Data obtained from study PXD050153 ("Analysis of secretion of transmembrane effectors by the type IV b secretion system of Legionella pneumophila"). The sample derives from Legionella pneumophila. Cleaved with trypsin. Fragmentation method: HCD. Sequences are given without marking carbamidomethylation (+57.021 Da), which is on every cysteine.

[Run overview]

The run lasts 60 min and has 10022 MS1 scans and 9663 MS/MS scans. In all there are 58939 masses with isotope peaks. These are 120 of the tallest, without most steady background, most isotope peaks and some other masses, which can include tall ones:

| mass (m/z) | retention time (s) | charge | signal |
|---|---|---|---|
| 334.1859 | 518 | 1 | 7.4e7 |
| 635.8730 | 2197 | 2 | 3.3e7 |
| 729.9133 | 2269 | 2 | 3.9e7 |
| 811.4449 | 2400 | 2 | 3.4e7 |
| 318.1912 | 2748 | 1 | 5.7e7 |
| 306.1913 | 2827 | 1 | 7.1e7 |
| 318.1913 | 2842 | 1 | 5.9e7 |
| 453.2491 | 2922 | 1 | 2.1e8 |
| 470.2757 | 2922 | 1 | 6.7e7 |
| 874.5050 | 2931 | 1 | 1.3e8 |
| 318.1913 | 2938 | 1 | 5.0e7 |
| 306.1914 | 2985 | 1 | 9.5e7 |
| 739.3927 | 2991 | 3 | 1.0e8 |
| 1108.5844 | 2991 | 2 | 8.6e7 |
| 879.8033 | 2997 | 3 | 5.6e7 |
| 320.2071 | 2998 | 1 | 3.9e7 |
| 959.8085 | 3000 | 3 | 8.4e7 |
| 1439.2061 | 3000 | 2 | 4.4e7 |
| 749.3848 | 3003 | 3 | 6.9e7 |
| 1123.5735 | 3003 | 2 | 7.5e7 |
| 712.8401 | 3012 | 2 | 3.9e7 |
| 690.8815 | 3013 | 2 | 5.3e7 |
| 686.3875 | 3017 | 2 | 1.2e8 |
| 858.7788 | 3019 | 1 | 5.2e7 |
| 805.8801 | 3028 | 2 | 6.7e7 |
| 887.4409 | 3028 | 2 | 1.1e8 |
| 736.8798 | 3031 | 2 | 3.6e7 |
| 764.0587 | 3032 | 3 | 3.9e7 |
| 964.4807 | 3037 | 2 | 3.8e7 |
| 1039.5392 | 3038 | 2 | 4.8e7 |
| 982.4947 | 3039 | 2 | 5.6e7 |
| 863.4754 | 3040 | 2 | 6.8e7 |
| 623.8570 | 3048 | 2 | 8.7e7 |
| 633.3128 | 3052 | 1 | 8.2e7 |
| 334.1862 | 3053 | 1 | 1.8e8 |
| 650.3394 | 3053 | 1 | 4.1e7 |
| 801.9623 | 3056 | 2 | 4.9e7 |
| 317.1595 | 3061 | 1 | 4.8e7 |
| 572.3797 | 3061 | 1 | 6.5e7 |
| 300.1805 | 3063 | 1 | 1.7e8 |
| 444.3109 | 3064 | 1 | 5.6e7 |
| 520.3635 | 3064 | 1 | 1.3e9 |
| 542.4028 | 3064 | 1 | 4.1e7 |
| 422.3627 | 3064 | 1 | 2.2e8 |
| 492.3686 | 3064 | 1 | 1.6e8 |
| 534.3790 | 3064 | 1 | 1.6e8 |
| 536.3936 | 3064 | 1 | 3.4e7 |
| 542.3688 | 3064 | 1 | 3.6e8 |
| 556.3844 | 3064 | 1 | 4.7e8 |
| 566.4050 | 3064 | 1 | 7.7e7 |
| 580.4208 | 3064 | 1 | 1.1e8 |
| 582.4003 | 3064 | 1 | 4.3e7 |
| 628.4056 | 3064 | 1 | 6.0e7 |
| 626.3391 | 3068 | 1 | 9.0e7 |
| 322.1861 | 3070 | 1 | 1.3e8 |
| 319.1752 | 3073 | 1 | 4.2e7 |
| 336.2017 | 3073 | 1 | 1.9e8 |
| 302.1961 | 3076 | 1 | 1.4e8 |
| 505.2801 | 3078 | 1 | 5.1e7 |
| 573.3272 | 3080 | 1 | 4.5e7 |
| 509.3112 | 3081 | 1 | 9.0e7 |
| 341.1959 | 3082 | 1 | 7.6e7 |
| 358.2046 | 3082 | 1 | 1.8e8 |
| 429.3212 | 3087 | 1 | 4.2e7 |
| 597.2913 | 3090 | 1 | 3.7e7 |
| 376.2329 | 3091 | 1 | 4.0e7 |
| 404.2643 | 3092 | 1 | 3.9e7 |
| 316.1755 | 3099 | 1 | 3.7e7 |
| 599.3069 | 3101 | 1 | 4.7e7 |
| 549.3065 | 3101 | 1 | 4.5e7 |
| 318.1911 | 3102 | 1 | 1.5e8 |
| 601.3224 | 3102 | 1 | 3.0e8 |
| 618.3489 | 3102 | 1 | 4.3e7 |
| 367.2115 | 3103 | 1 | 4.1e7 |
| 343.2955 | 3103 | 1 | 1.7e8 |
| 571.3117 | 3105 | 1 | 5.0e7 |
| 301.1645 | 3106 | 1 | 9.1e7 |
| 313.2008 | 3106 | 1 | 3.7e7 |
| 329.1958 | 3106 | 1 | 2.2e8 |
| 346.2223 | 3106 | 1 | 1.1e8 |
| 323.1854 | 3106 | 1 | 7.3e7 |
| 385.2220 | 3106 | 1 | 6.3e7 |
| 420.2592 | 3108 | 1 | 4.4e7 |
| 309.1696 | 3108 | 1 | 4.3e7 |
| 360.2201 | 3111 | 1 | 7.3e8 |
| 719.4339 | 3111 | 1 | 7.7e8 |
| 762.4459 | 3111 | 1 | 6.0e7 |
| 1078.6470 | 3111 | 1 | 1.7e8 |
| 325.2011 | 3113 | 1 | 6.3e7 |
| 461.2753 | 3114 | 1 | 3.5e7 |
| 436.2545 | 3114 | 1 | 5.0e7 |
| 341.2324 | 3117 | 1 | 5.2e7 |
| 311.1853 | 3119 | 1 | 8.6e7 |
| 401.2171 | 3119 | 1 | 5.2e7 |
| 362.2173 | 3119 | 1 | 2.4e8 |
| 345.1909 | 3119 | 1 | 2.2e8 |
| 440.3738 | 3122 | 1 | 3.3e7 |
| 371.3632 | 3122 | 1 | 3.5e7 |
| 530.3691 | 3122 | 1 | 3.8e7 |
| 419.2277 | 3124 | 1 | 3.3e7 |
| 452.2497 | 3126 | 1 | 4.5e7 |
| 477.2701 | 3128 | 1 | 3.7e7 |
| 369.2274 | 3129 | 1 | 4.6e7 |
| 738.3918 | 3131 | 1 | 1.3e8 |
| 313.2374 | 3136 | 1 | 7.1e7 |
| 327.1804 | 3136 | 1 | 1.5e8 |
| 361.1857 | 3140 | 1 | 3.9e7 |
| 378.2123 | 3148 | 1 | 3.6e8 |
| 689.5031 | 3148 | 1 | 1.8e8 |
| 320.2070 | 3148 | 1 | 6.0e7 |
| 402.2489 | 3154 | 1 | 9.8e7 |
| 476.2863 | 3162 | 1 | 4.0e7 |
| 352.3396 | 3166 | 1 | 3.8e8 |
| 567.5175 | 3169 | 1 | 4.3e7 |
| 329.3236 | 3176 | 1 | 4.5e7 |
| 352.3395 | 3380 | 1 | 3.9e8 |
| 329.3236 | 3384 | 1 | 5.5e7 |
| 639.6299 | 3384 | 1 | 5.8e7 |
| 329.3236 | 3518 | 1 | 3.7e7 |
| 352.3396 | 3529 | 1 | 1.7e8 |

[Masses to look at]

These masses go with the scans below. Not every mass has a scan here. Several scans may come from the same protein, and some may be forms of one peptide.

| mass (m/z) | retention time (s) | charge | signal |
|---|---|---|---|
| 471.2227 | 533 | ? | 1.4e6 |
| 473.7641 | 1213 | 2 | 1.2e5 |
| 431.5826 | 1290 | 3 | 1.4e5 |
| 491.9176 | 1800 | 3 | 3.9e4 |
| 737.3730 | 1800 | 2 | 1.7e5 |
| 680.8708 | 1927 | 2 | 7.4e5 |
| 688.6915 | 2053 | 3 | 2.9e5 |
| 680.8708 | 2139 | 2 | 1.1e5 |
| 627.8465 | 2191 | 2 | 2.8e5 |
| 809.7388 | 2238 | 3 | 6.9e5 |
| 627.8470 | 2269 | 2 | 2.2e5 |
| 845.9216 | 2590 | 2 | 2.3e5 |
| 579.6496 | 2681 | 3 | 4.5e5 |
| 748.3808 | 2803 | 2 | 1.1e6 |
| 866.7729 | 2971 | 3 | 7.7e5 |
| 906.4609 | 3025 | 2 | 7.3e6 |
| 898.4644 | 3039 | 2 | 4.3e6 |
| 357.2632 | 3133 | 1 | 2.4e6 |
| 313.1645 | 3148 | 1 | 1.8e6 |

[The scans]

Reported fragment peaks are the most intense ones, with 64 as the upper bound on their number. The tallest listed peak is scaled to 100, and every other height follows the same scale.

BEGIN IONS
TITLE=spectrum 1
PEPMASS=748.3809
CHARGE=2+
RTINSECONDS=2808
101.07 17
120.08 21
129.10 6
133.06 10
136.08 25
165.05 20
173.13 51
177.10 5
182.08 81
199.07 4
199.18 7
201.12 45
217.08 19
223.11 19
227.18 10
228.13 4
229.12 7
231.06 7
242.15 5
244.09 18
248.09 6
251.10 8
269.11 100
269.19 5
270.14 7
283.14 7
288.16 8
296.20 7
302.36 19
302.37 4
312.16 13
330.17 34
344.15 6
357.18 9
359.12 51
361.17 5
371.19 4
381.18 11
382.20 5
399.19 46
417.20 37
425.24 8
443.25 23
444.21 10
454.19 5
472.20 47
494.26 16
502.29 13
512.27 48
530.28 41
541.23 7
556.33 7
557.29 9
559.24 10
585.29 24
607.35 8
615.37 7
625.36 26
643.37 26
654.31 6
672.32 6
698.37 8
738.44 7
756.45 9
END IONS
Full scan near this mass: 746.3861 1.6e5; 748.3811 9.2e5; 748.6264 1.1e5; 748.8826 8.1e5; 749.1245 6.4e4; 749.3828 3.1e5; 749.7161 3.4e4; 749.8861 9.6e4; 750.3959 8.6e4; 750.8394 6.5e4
Proposed peptide: SISEIIIDDQISY - almost certain, 99%
Peak assignments: 182.08 is y1 +Y, 269.11 is y2 +S, 382.20 is y3 +I, 201.12 is b2 +SI, 288.16 is b3 +S, 417.20 is b4 +E, 530.28 is b5 +I, 643.37 is b6 +I, 756.45 is b7 +I, 251.10 is y2-H2O, 270.14 is b3-H2O, 399.19 is b4-H2O, 512.27 is b5-H2O, 625.36 is b6-H2O, 738.44 is b7-H2O, 173.13 is a2, 502.29 is a5, 615.37 is a6, 199.07 is internal SE-H2O, 199.18 is internal II-CO, 217.08 is internal SE, 227.18 is internal II, 229.12 is internal ID, 231.06 is internal DD, 242.15 is internal QI, 244.09 is internal DQ, 312.16 is internal ISE-H2O, 330.17 is internal ISE, 344.15 is internal IDD, 357.18 is internal DQI, 359.12 is internal DDQ, 443.25 is internal ISEI, 444.21 is internal DQIS, 472.20 is internal IDDQ, 101.07 is Q immonium, 136.08 is Y immonium

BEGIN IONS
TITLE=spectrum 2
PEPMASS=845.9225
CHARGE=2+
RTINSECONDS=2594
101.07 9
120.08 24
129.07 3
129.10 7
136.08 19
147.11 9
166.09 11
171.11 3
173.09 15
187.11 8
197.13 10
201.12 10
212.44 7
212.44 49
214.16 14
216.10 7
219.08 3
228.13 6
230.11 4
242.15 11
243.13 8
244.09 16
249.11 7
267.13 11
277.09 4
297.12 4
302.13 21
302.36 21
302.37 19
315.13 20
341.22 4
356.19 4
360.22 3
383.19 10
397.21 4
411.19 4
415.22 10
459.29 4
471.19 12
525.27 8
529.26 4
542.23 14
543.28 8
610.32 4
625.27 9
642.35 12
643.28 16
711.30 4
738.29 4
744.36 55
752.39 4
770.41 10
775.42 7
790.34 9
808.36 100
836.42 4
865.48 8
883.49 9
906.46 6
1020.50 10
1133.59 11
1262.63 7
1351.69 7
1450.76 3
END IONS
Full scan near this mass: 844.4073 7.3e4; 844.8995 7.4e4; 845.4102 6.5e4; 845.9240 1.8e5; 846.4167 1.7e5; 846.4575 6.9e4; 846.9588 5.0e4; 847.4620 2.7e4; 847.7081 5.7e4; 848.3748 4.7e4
Proposed peptide: TAEIQVQLPPEM(+15.99)ATF - almost certain, 99%
Peak assignments: 166.09 is y1 +F, 267.13 is y2 +T, 711.30 is y6, 808.36 is y7 +P, 173.09 is b2 +TA, 302.13 is b3 +E, 415.22 is b4 +I, 543.28 is b5 +Q, 642.35 is b6 +V, 770.41 is b7 +Q, 883.49 is b8 +L, 744.36 is y7-CH4SO, 790.34 is y7-H2O, 397.21 is b4-H2O, 525.27 is b5-H2O, 752.39 is b7-H2O, 865.48 is b8-H2O, 341.22 is internal IQV, 356.19 is internal QVQ, 471.19 is internal PPEM(+15.99), 542.23 is internal PPEM(+15.99)A, 643.28 is internal PPEM(+15.99)AT, 101.07 is Q immonium, 120.08 is F immonium

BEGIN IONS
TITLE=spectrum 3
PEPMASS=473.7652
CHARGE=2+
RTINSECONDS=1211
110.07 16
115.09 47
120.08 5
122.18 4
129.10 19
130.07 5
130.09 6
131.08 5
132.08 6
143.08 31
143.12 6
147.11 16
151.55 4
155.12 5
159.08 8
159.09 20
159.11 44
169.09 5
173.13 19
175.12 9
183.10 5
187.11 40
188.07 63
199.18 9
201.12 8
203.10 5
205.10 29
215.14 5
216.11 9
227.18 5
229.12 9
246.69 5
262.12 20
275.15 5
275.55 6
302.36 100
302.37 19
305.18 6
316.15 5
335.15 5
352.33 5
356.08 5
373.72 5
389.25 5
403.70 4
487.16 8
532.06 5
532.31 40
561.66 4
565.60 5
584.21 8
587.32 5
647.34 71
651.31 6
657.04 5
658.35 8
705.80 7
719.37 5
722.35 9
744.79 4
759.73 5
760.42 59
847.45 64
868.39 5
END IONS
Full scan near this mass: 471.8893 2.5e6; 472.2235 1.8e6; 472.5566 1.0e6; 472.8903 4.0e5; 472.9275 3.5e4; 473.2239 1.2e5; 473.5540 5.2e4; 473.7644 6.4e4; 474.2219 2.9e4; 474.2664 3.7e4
Proposed peptide: VSIDINSAK - almost certain, 99%
Peak assignments: 147.11 is y1 +K, 305.18 is y3 +SA, 532.31 is y5 +IN, 647.34 is y6 +D, 760.42 is y7 +I, 847.45 is y8 +S, 187.11 is b2 +VS, 129.10 is y1-H2O, 130.09 is y1-NH3, 201.12 is y2-NH3, 159.11 is a2, 316.15 is internal SID

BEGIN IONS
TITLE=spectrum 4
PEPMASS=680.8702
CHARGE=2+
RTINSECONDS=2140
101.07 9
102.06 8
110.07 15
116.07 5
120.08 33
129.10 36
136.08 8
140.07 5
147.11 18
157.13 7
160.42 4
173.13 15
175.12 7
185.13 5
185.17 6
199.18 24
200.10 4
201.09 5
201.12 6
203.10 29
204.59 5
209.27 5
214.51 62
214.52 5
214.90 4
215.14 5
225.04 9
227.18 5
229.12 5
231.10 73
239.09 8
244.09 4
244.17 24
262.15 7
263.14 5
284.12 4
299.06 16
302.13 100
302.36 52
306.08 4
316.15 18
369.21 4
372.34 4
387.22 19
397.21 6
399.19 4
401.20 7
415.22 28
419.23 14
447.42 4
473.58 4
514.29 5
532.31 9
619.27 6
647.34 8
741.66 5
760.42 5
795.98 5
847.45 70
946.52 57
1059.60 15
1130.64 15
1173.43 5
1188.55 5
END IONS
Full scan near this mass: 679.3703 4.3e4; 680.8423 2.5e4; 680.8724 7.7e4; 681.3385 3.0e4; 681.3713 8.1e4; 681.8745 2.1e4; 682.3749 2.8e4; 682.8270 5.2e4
Against scan 3, the neutral mass is about 414.21 Da heavier. The peaks in common include that scan's y1, y5, y6, y7 and y8.
Proposed peptide: TEALVSIDINSAK - almost certain, 99%
Peak assignments: 147.11 is y1 +K, 419.23 is y4 +NSA, 532.31 is y5 +I, 647.34 is y6 +D, 760.42 is y7 +I, 847.45 is y8 +S, 946.52 is y9 +V, 1059.60 is y10 +L, 1130.64 is y11 +A, 231.10 is b2 +TE, 302.13 is b3 +A, 415.22 is b4 +L, 514.29 is b5 +V, 129.10 is y1-H2O, 201.12 is y2-NH3, 284.12 is b3-H2O, 397.21 is b4-H2O, 203.10 is a2, 387.22 is a4, 157.13 is internal AL-CO, 185.13 is internal AL, 201.09 is internal EA, 229.12 is internal ID, 316.15 is internal SID, 102.06 is E immonium

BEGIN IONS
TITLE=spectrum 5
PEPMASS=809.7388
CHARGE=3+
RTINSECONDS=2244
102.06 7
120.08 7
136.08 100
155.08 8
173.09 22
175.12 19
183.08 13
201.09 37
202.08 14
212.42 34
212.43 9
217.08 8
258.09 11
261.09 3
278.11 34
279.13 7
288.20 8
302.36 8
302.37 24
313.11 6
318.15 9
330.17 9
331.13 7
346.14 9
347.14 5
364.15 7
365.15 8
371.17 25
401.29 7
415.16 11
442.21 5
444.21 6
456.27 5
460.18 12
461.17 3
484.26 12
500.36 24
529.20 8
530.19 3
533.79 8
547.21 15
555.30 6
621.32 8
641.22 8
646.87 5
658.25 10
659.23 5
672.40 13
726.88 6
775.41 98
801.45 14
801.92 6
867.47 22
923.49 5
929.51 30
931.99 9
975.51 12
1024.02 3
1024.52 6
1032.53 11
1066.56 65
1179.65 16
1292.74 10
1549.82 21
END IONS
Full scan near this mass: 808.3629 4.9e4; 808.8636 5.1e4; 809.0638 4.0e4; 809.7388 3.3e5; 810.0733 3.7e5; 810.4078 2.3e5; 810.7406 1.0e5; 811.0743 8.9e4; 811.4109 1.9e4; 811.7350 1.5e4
Proposed peptide: EAYNSELAPCLIHQEGDVIIR - almost certain, 99%
Peak assignments: 175.12 is y1 +R, 288.20 is y2 +I, 401.29 is y3 +I, 500.36 is y4 +V, 672.40 is y6 +GD, 801.45 is y7 +E, 929.51 is y8 +Q, 1066.56 is y9 +H, 533.79 is y9²⁺, 1179.65 is y10 +I, 1292.74 is y11 +L, 646.87 is y11²⁺, 726.88 is y12²⁺ +C, 1549.82 is y13 +P, 775.41 is y13²⁺, 867.47 is y15²⁺ +LA, 931.99 is y16²⁺ +E, 975.51 is y17²⁺ +S, 1032.53 is y18²⁺ +N, 201.09 is b2 +EA, 364.15 is b3 +Y, 801.92 is y14-H2O²⁺, 923.49 is y16-NH3²⁺, 1024.02 is y18-NH3²⁺, 183.08 is b2-H2O, 346.14 is b3-H2O, 460.18 is b4-H2O, 461.17 is b4-NH3, 547.21 is b5-H2O, 102.06 is a1, 173.09 is a2, 202.08 is internal NS, 217.08 is internal SE, 258.09 is internal PC, 278.11 is internal YN, 313.11 is internal NSE-H2O, 330.17 is internal SEL, 331.13 is internal NSE, 347.14 is internal YNS-H2O, 365.15 is internal YNS, 371.17 is internal PCL, 442.21 is internal LAPC, 444.21 is internal NSEL, 484.26 is internal PCLI, 621.32 is internal PCLIH, 136.08 is Y immonium, 1024.52 is y18-NH3²⁺ 13C

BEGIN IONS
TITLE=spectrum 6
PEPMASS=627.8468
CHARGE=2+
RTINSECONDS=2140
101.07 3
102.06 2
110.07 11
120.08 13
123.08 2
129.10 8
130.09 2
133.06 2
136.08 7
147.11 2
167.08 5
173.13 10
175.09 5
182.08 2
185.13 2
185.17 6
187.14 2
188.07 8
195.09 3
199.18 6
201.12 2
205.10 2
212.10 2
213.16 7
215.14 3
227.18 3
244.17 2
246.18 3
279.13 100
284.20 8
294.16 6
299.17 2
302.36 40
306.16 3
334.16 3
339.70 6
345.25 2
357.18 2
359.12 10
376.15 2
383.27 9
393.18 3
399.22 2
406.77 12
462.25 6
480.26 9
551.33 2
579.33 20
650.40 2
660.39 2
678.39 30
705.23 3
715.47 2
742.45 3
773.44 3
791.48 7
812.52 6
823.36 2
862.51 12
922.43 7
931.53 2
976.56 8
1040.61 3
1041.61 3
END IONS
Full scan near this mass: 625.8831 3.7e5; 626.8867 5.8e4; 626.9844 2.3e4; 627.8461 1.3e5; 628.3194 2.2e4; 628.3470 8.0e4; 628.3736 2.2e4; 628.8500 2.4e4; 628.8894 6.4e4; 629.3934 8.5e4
Proposed peptide: HGVSVVVIANPY - almost certain, 99%
Peak assignments: 182.08 is y1 +Y, 279.13 is y2 +P, 393.18 is y3 +N, 195.09 is b2 +HG, 294.16 is b3 +V, 480.26 is b5 +SV, 579.33 is b6 +V, 678.39 is b7 +V, 339.70 is b7²⁺, 791.48 is b8 +I, 862.51 is b9 +A, 976.56 is b10 +N, 376.15 is y3-NH3, 462.25 is b5-H2O, 660.39 is b7-H2O, 551.33 is a6, 650.40 is a7, 185.13 is internal IA, 185.17 is internal VI-CO, 212.10 is internal NP, 213.16 is internal VI, 284.20 is internal VIA, 299.17 is internal IAN, 383.27 is internal VVIA, 110.07 is H immonium, 136.08 is Y immonium

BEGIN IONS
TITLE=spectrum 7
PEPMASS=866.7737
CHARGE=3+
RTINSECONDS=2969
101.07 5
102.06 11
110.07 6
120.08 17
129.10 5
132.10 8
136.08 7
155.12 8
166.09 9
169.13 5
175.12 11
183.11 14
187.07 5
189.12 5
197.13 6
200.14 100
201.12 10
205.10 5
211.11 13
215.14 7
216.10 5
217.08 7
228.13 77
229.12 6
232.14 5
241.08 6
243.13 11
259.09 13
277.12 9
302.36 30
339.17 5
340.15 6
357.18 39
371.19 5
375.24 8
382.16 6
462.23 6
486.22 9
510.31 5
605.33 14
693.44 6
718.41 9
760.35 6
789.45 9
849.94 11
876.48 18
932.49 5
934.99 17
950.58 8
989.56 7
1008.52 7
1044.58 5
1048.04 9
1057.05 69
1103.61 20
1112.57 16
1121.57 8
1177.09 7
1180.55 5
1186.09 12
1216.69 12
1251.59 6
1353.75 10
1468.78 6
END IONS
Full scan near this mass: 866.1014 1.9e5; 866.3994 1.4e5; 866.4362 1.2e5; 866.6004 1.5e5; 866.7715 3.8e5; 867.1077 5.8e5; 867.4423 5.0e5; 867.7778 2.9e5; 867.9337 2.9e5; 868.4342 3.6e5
Proposed peptide: NLEEPFGLTEDHLNLSAITESIR - almost certain, 99%
Peak assignments: 175.12 is y1 +R, 375.24 is y3 +SI, 605.33 is y5 +TE, 718.41 is y6 +I, 789.45 is y7 +A, 876.48 is y8 +S, 989.56 is y9 +L, 1103.61 is y10 +N, 1216.69 is y11 +L, 1353.75 is y12 +H, 1468.78 is y13 +D, 849.94 is y15²⁺ +TE, 934.99 is y17²⁺ +GL, 1008.52 is y18²⁺ +F, 1057.05 is y19²⁺ +P, 1121.57 is y20²⁺ +E, 1186.09 is y21²⁺ +E, 228.13 is b2 +NL, 357.18 is b3 +E, 486.22 is b4 +E, 1048.04 is y19-H2O²⁺, 1112.57 is y20-H2O²⁺, 1177.09 is y21-H2O²⁺, 211.11 is b2-NH3, 339.17 is b3-H2O, 340.15 is b3-NH3, 200.14 is a2, 183.11 is internal LS-H2O, 197.13 is internal LT-H2O, 201.12 is internal LS, 205.10 is internal FG, 215.14 is internal LT, 217.08 is internal ES, 241.08 is internal EE-H2O, 243.13 is internal LE, 259.09 is internal EE, 102.06 is E immonium, 110.07 is H immonium, 120.08 is F immonium

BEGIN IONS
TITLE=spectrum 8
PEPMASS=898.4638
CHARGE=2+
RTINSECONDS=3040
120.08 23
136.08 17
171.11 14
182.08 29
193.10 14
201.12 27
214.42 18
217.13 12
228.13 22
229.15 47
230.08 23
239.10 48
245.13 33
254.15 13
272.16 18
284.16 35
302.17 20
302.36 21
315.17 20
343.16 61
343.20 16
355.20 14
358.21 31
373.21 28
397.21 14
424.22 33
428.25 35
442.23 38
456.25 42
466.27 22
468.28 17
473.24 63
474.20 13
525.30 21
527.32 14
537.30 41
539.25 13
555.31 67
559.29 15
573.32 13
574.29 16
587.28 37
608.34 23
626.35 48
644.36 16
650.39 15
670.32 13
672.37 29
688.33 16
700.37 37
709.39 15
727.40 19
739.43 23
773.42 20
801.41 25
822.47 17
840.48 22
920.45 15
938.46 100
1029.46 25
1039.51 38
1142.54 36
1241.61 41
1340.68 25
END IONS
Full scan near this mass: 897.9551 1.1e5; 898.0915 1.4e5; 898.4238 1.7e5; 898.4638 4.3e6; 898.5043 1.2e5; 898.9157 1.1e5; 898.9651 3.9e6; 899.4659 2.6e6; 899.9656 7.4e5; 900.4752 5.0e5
Proposed peptide: DLGGLVVIDFIDMSSSK - highly likely, 90%
Peak assignments: 539.25 is y5, 1029.46 is y9, 1142.54 is y10 +I, 1241.61 is y11 +V, 1340.68 is y12 +V, 343.16 is b4, 456.25 is b5 +L, 555.31 is b6 +V, 537.30 is b6-H2O, 201.12 is a2, 315.17 is a4, 428.25 is a5, 527.32 is a6, 228.13 is internal LGG, 120.08 is F immonium

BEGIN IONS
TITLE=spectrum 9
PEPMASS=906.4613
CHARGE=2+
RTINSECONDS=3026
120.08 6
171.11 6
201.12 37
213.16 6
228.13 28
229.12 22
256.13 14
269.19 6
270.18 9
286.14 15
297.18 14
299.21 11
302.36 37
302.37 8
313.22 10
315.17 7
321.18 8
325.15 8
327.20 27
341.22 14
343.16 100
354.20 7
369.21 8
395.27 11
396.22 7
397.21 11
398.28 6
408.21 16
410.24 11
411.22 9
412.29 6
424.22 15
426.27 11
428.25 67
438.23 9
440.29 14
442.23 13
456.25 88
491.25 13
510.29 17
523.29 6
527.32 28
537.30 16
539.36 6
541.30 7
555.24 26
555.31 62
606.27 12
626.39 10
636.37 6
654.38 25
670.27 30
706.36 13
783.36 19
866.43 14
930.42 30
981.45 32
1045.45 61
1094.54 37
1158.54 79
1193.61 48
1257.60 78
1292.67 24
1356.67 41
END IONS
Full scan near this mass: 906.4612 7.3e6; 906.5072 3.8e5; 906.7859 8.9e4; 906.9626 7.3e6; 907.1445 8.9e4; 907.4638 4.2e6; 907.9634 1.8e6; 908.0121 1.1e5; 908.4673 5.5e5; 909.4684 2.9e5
Compared with scan 8, this peptide measures about 16.00 Da heavier. Shared peaks include that scan's b4, b5 and b6. Shifted by that mass: scan 8's y5 to 555.24, y9 to 1045.45, y10 to 1158.54, y11 to 1257.60, y12 to 1356.67.
Proposed peptide: DLGGLVVIDFIDM(+15.99)SSSK - almost certain, 99%
Peak assignments: 321.18 is y3 +SSK, 408.21 is y4 +S, 555.24 is y5 +M(+15.99), 670.27 is y6 +D, 783.36 is y7 +I, 930.42 is y8 +F, 1045.45 is y9 +D, 1158.54 is y10 +I, 1257.60 is y11 +V, 1356.67 is y12 +V, 229.12 is b2 +DL, 286.14 is b3 +G, 343.16 is b4 +G, 456.25 is b5 +L, 555.31 is b6 +V, 654.38 is b7 +V, 491.25 is y5-CH4SO, 606.27 is y6-CH4SO, 866.43 is y8-CH4SO, 981.45 is y9-CH4SO, 1094.54 is y10-CH4SO, 1193.61 is y11-CH4SO, 1292.67 is y12-CH4SO, 325.15 is b4-H2O, 438.23 is b5-H2O, 537.30 is b6-H2O, 636.37 is b7-H2O, 201.12 is a2, 315.17 is a4, 428.25 is a5, 527.32 is a6, 626.39 is a7, 171.11 is internal LG, 213.16 is internal LV, 228.13 is internal LGG, 270.18 is internal GLV, 327.20 is internal GGLV, 341.22 is internal LGGL, 120.08 is F immonium

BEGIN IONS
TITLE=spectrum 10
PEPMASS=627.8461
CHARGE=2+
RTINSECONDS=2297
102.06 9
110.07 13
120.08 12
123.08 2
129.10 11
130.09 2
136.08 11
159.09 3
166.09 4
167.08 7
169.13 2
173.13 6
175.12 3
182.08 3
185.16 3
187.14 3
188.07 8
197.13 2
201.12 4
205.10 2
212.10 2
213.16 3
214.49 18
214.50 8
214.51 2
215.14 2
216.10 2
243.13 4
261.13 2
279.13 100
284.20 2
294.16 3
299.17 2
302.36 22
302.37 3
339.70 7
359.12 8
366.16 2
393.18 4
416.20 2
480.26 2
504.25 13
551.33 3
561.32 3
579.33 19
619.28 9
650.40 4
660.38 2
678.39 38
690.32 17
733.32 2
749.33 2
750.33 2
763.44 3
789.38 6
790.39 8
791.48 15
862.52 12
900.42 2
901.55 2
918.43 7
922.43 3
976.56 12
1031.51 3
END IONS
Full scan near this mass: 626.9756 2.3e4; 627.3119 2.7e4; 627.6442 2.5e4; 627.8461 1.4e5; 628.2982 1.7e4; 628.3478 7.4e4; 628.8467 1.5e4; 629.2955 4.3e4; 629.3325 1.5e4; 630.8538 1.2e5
The same precursor as scan 6, but 3 min later. Shared peaks include scan 6's b7, b7²⁺, b8, b9, b10, y1, y2 and y3.
Proposed peptide: HGVSVVVIANPY - almost certain, 99%
Peak assignments: 182.08 is y1 +Y, 279.13 is y2 +P, 393.18 is y3 +N, 294.16 is b3 +HGV, 480.26 is b5 +SV, 579.33 is b6 +V, 678.39 is b7 +V, 339.70 is b7²⁺, 791.48 is b8 +I, 862.52 is b9 +A, 976.56 is b10 +N, 561.32 is b6-H2O, 660.38 is b7-H2O, 551.33 is a6, 650.40 is a7, 185.16 is internal VI-CO, 212.10 is internal NP, 213.16 is internal VI, 284.20 is internal VIA, 299.17 is internal IAN, 110.07 is H immonium, 136.08 is Y immonium

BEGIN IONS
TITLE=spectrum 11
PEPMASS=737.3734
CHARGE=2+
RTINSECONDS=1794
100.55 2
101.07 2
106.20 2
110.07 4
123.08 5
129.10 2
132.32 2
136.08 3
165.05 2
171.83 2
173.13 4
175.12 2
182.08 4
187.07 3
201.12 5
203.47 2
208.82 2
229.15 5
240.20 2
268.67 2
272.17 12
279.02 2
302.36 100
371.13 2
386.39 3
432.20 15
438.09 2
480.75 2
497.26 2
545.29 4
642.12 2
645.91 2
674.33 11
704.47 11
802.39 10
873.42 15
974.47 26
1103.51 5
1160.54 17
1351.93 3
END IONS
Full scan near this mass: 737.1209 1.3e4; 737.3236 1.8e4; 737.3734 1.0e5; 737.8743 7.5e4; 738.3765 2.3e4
Proposed peptide: LSLGETAQEICPR - almost certain, 99%
Peak assignments: 175.12 is y1 +R, 272.17 is y2 +P, 432.20 is y3 +C, 545.29 is y4 +I, 674.33 is y5 +E, 802.39 is y6 +Q, 873.42 is y7 +A, 974.47 is y8 +T, 1103.51 is y9 +E, 1160.54 is y10 +G, 201.12 is b2 +LS, 173.13 is a2, 187.07 is internal GE, 101.07 is Q immonium

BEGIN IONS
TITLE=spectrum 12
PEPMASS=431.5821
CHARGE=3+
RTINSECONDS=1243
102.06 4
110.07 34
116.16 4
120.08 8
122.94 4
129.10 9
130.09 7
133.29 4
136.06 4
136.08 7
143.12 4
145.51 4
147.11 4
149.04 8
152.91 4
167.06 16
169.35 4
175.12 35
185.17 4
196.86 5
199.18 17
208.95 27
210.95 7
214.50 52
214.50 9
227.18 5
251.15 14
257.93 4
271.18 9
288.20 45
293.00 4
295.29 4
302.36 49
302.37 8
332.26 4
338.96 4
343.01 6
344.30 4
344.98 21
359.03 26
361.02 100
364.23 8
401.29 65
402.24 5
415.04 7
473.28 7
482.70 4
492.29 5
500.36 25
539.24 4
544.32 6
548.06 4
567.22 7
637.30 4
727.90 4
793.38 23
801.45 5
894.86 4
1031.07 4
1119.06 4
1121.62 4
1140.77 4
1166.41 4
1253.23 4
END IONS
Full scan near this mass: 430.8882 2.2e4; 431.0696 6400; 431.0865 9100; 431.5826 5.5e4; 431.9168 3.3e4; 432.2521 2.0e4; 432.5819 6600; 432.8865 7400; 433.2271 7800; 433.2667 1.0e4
Relative to scan 5, the neutral mass is about 1134.47 Da lighter. Recurring here: scan 5's y1, y2, y3, y4 and y7.
Proposed peptide: LIHQEGDVIIR - almost certain, 99%
Peak assignments: 175.12 is y1 +R, 288.20 is y2 +I, 401.29 is y3 +I, 500.36 is y4 +V, 801.45 is y7 +EGD, 227.18 is b2 +LI, 364.23 is b3 +H, 492.29 is b4 +Q, 793.38 is b7 +EGD, 271.18 is y2-NH3, 199.18 is a2, 102.06 is E immonium, 110.07 is H immonium

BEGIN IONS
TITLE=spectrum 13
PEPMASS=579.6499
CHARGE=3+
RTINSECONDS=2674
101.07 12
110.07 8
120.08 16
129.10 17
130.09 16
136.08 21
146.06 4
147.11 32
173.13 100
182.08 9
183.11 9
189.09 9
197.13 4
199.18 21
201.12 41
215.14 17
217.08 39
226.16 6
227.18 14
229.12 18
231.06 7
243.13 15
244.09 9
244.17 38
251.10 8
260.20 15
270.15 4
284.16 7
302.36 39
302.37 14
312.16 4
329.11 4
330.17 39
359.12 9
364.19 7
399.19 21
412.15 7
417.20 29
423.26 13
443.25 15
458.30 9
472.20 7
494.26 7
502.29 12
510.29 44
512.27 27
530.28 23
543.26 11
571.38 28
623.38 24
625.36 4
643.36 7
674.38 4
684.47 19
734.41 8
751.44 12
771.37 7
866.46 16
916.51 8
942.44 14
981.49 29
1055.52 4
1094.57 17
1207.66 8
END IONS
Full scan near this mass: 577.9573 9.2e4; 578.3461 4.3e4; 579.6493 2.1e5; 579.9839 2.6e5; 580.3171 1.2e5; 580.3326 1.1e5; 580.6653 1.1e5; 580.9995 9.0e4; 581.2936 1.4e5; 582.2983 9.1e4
Compared with scan 1, the neutral mass is about 241.18 Da heavier. Recurring here: scan 1's b2, b4, b5 and b6. Moved by the same mass: scan 1's y1 to 423.26 (y3 here), y2 to 510.29 (y4 here), y3 to 623.38 (y5 here).
Proposed peptide: SISEIIIDDQISYIK - almost certain, 98%
Peak assignments: 147.11 is y1 +K, 260.20 is y2 +I, 423.26 is y3 +Y, 510.29 is y4 +S, 623.38 is y5 +I, 751.44 is y6 +Q, 866.46 is y7 +D, 981.49 is y8 +D, 1094.57 is y9 +I, 1207.66 is y10 +I, 201.12 is b2 +SI, 417.20 is b4 +SE, 530.28 is b5 +I, 643.36 is b6 +I, 129.10 is y1-H2O, 130.09 is y1-NH3, 734.41 is y6-NH3, 183.11 is b2-H2O, 270.15 is b3-H2O, 399.19 is b4-H2O, 512.27 is b5-H2O, 625.36 is b6-H2O, 173.13 is a2, 502.29 is a5, 189.09 is internal SE-CO, 199.18 is internal II-CO, 215.14 is internal EI-CO, 217.08 is internal SE, 227.18 is internal II, 229.12 is internal ID, 231.06 is internal DD, 243.13 is internal EI, 244.09 is internal DQ, 251.10 is internal SY, 312.16 is internal ISE-H2O, 330.17 is internal ISE, 359.12 is internal DDQ, 364.19 is internal ISY, 443.25 is internal ISEI, 472.20 is internal IDDQ, 101.07 is Q immonium, 136.08 is Y immonium

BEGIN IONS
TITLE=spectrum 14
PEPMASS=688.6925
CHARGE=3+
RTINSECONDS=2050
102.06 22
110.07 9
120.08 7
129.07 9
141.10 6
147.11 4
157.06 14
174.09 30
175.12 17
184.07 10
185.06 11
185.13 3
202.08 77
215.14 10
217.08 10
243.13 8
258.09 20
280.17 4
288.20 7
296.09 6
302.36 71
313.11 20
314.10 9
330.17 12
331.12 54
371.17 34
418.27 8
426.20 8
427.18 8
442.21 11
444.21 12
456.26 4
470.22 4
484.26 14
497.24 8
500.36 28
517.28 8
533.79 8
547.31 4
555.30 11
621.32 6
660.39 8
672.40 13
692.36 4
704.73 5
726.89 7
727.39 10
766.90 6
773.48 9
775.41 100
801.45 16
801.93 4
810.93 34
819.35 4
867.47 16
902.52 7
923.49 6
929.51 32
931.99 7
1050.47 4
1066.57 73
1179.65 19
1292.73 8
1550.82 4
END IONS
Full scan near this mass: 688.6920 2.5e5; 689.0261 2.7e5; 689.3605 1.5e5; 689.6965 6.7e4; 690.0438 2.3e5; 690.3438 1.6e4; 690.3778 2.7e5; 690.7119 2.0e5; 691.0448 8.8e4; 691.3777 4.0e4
Relative to scan 5, this peptide measures about 363.14 Da lighter. Recurring here: that scan's y9, y9²⁺, y10, y11, y12²⁺, y13²⁺, y15²⁺ and y16²⁺.
Proposed peptide: NSELAPCLIHQEGDVIIR - almost certain, 99%
Peak assignments: 175.12 is y1 +R, 288.20 is y2 +I, 500.36 is y4 +VI, 672.40 is y6 +GD, 801.45 is y7 +E, 929.51 is y8 +Q, 1066.57 is y9 +H, 533.79 is y9²⁺, 1179.65 is y10 +I, 1292.73 is y11 +L, 726.89 is y12²⁺ +C, 775.41 is y13²⁺ +P, 810.93 is y14²⁺ +A, 867.47 is y15²⁺ +L, 931.99 is y16²⁺ +E, 202.08 is b2 +NS, 331.12 is b3 +E, 444.21 is b4 +L, 766.90 is y13-NH3²⁺, 801.93 is y14-H2O²⁺, 184.07 is b2-H2O, 185.06 is b2-NH3, 313.11 is b3-H2O, 314.10 is b3-NH3, 426.20 is b4-H2O, 427.18 is b4-NH3, 497.24 is b5-H2O, 174.09 is a2, 185.13 is internal LA, 215.14 is internal EL-CO, 217.08 is internal SE, 243.13 is internal EL, 258.09 is internal PC, 330.17 is internal SEL, 371.17 is internal PCL, 442.21 is internal LAPC, 484.26 is internal PCLI, 621.32 is internal PCLIH, 102.06 is E immonium, 110.07 is H immonium, 727.39 is y12²⁺ 13C

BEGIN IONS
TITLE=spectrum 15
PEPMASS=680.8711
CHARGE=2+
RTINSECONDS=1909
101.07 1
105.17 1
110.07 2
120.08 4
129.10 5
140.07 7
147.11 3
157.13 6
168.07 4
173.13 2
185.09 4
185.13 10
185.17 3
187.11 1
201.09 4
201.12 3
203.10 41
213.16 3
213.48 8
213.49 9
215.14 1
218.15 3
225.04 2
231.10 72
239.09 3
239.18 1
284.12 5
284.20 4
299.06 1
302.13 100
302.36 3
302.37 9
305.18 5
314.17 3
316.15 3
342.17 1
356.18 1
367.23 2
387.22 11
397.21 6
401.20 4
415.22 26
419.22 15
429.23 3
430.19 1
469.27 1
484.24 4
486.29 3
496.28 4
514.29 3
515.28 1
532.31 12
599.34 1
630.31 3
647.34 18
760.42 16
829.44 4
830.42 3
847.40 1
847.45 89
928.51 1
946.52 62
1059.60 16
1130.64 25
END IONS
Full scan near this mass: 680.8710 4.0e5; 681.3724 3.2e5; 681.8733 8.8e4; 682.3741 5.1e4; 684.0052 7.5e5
Same precursor as scan 4, but 4 min earlier. The peaks in common include that scan's y4, y5, y6, y7, y8, y9, y10 and y11.
Proposed peptide: TEALVSIDINSAK - almost certain, 99%
Peak assignments: 147.11 is y1 +K, 218.15 is y2 +A, 305.18 is y3 +S, 419.22 is y4 +N, 532.31 is y5 +I, 647.34 is y6 +D, 760.42 is y7 +I, 847.45 is y8 +S, 946.52 is y9 +V, 1059.60 is y10 +L, 1130.64 is y11 +A, 231.10 is b2 +TE, 302.13 is b3 +A, 415.22 is b4 +L, 514.29 is b5 +V, 129.10 is y1-H2O, 201.12 is y2-NH3, 515.28 is y5-NH3, 630.31 is y6-NH3, 830.42 is y8-NH3, 928.51 is y9-H2O, 284.12 is b3-H2O, 397.21 is b4-H2O, 496.28 is b5-H2O, 203.10 is a2, 387.22 is a4, 486.29 is a5, 157.13 is internal AL-CO, 185.13 is internal AL, 185.17 is internal LV-CO, 187.11 is internal VS, 201.09 is internal EA, 213.16 is internal LV, 284.20 is internal ALV, 314.17 is internal EAL, 316.15 is internal SID, 429.23 is internal SIDI, 430.19 is internal DINS

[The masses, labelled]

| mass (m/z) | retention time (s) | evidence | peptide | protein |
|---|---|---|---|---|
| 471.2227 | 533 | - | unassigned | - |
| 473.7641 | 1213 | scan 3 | VSIDINSAK | Ribonuclease G (A0AAN5PEY8) |
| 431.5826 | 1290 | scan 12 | LIHQEGDVIIR | Ribonuclease G (A0AAN5PEY8) |
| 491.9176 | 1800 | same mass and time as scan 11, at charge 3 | LSLGETAQEICPR | Ribonuclease G (A0AAN5PEY8) |
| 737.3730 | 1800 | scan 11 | LSLGETAQEICPR | Ribonuclease G (A0AAN5PEY8) |
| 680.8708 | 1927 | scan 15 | TEALVSIDINSAK | Ribonuclease G (A0AAN5PEY8) |
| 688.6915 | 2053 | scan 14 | NSELAPCLIHQEGDVIIR | Ribonuclease G (A0AAN5PEY8) |
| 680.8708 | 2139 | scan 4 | TEALVSIDINSAK | Ribonuclease G (A0AAN5PEY8) |
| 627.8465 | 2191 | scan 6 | HGVSVVVIANPY | Ribonuclease G (A0AAN5PEY8) |
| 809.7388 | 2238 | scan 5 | EAYNSELAPCLIHQEGDVIIR | Ribonuclease G (A0AAN5PEY8) |
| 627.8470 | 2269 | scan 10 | HGVSVVVIANPY | Ribonuclease G (A0AAN5PEY8) |
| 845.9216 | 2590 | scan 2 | TAEIQVQLPPEM(+15.99)ATF | Ribonuclease G (A0AAN5PEY8) |
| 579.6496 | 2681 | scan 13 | SISEIIIDDQISYIK | Ribonuclease G (A0AAN5PEY8) |
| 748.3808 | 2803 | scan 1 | SISEIIIDDQISY | Ribonuclease G (A0AAN5PEY8) |
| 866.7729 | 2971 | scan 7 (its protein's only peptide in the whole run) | NLEEPFGLTEDHLNLSAITESIR | Bestrophin, RFP-TM, chloride channel (A0AAN5T1N3) (rests on one peptide) |
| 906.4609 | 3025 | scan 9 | DLGGLVVIDFIDM(+15.99)SSSK | Ribonuclease G (A0AAN5PEY8) |
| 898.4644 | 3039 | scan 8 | DLGGLVVIDFIDMSSSK | Ribonuclease G (A0AAN5PEY8) |
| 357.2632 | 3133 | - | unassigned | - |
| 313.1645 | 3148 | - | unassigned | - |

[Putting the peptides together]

- Scans 1, 2, 3, 4, 5, 6, 8, 9, 10, 11, 12, 13, 14 and 15: 11 peptides of Ribonuclease G (JBJ86_05475, A0AAN5PEY8). These scans cover residues 202-222, 231-245, 301-313, 343-359, 399-411, 441-455 and 471-482 of its 667 residues.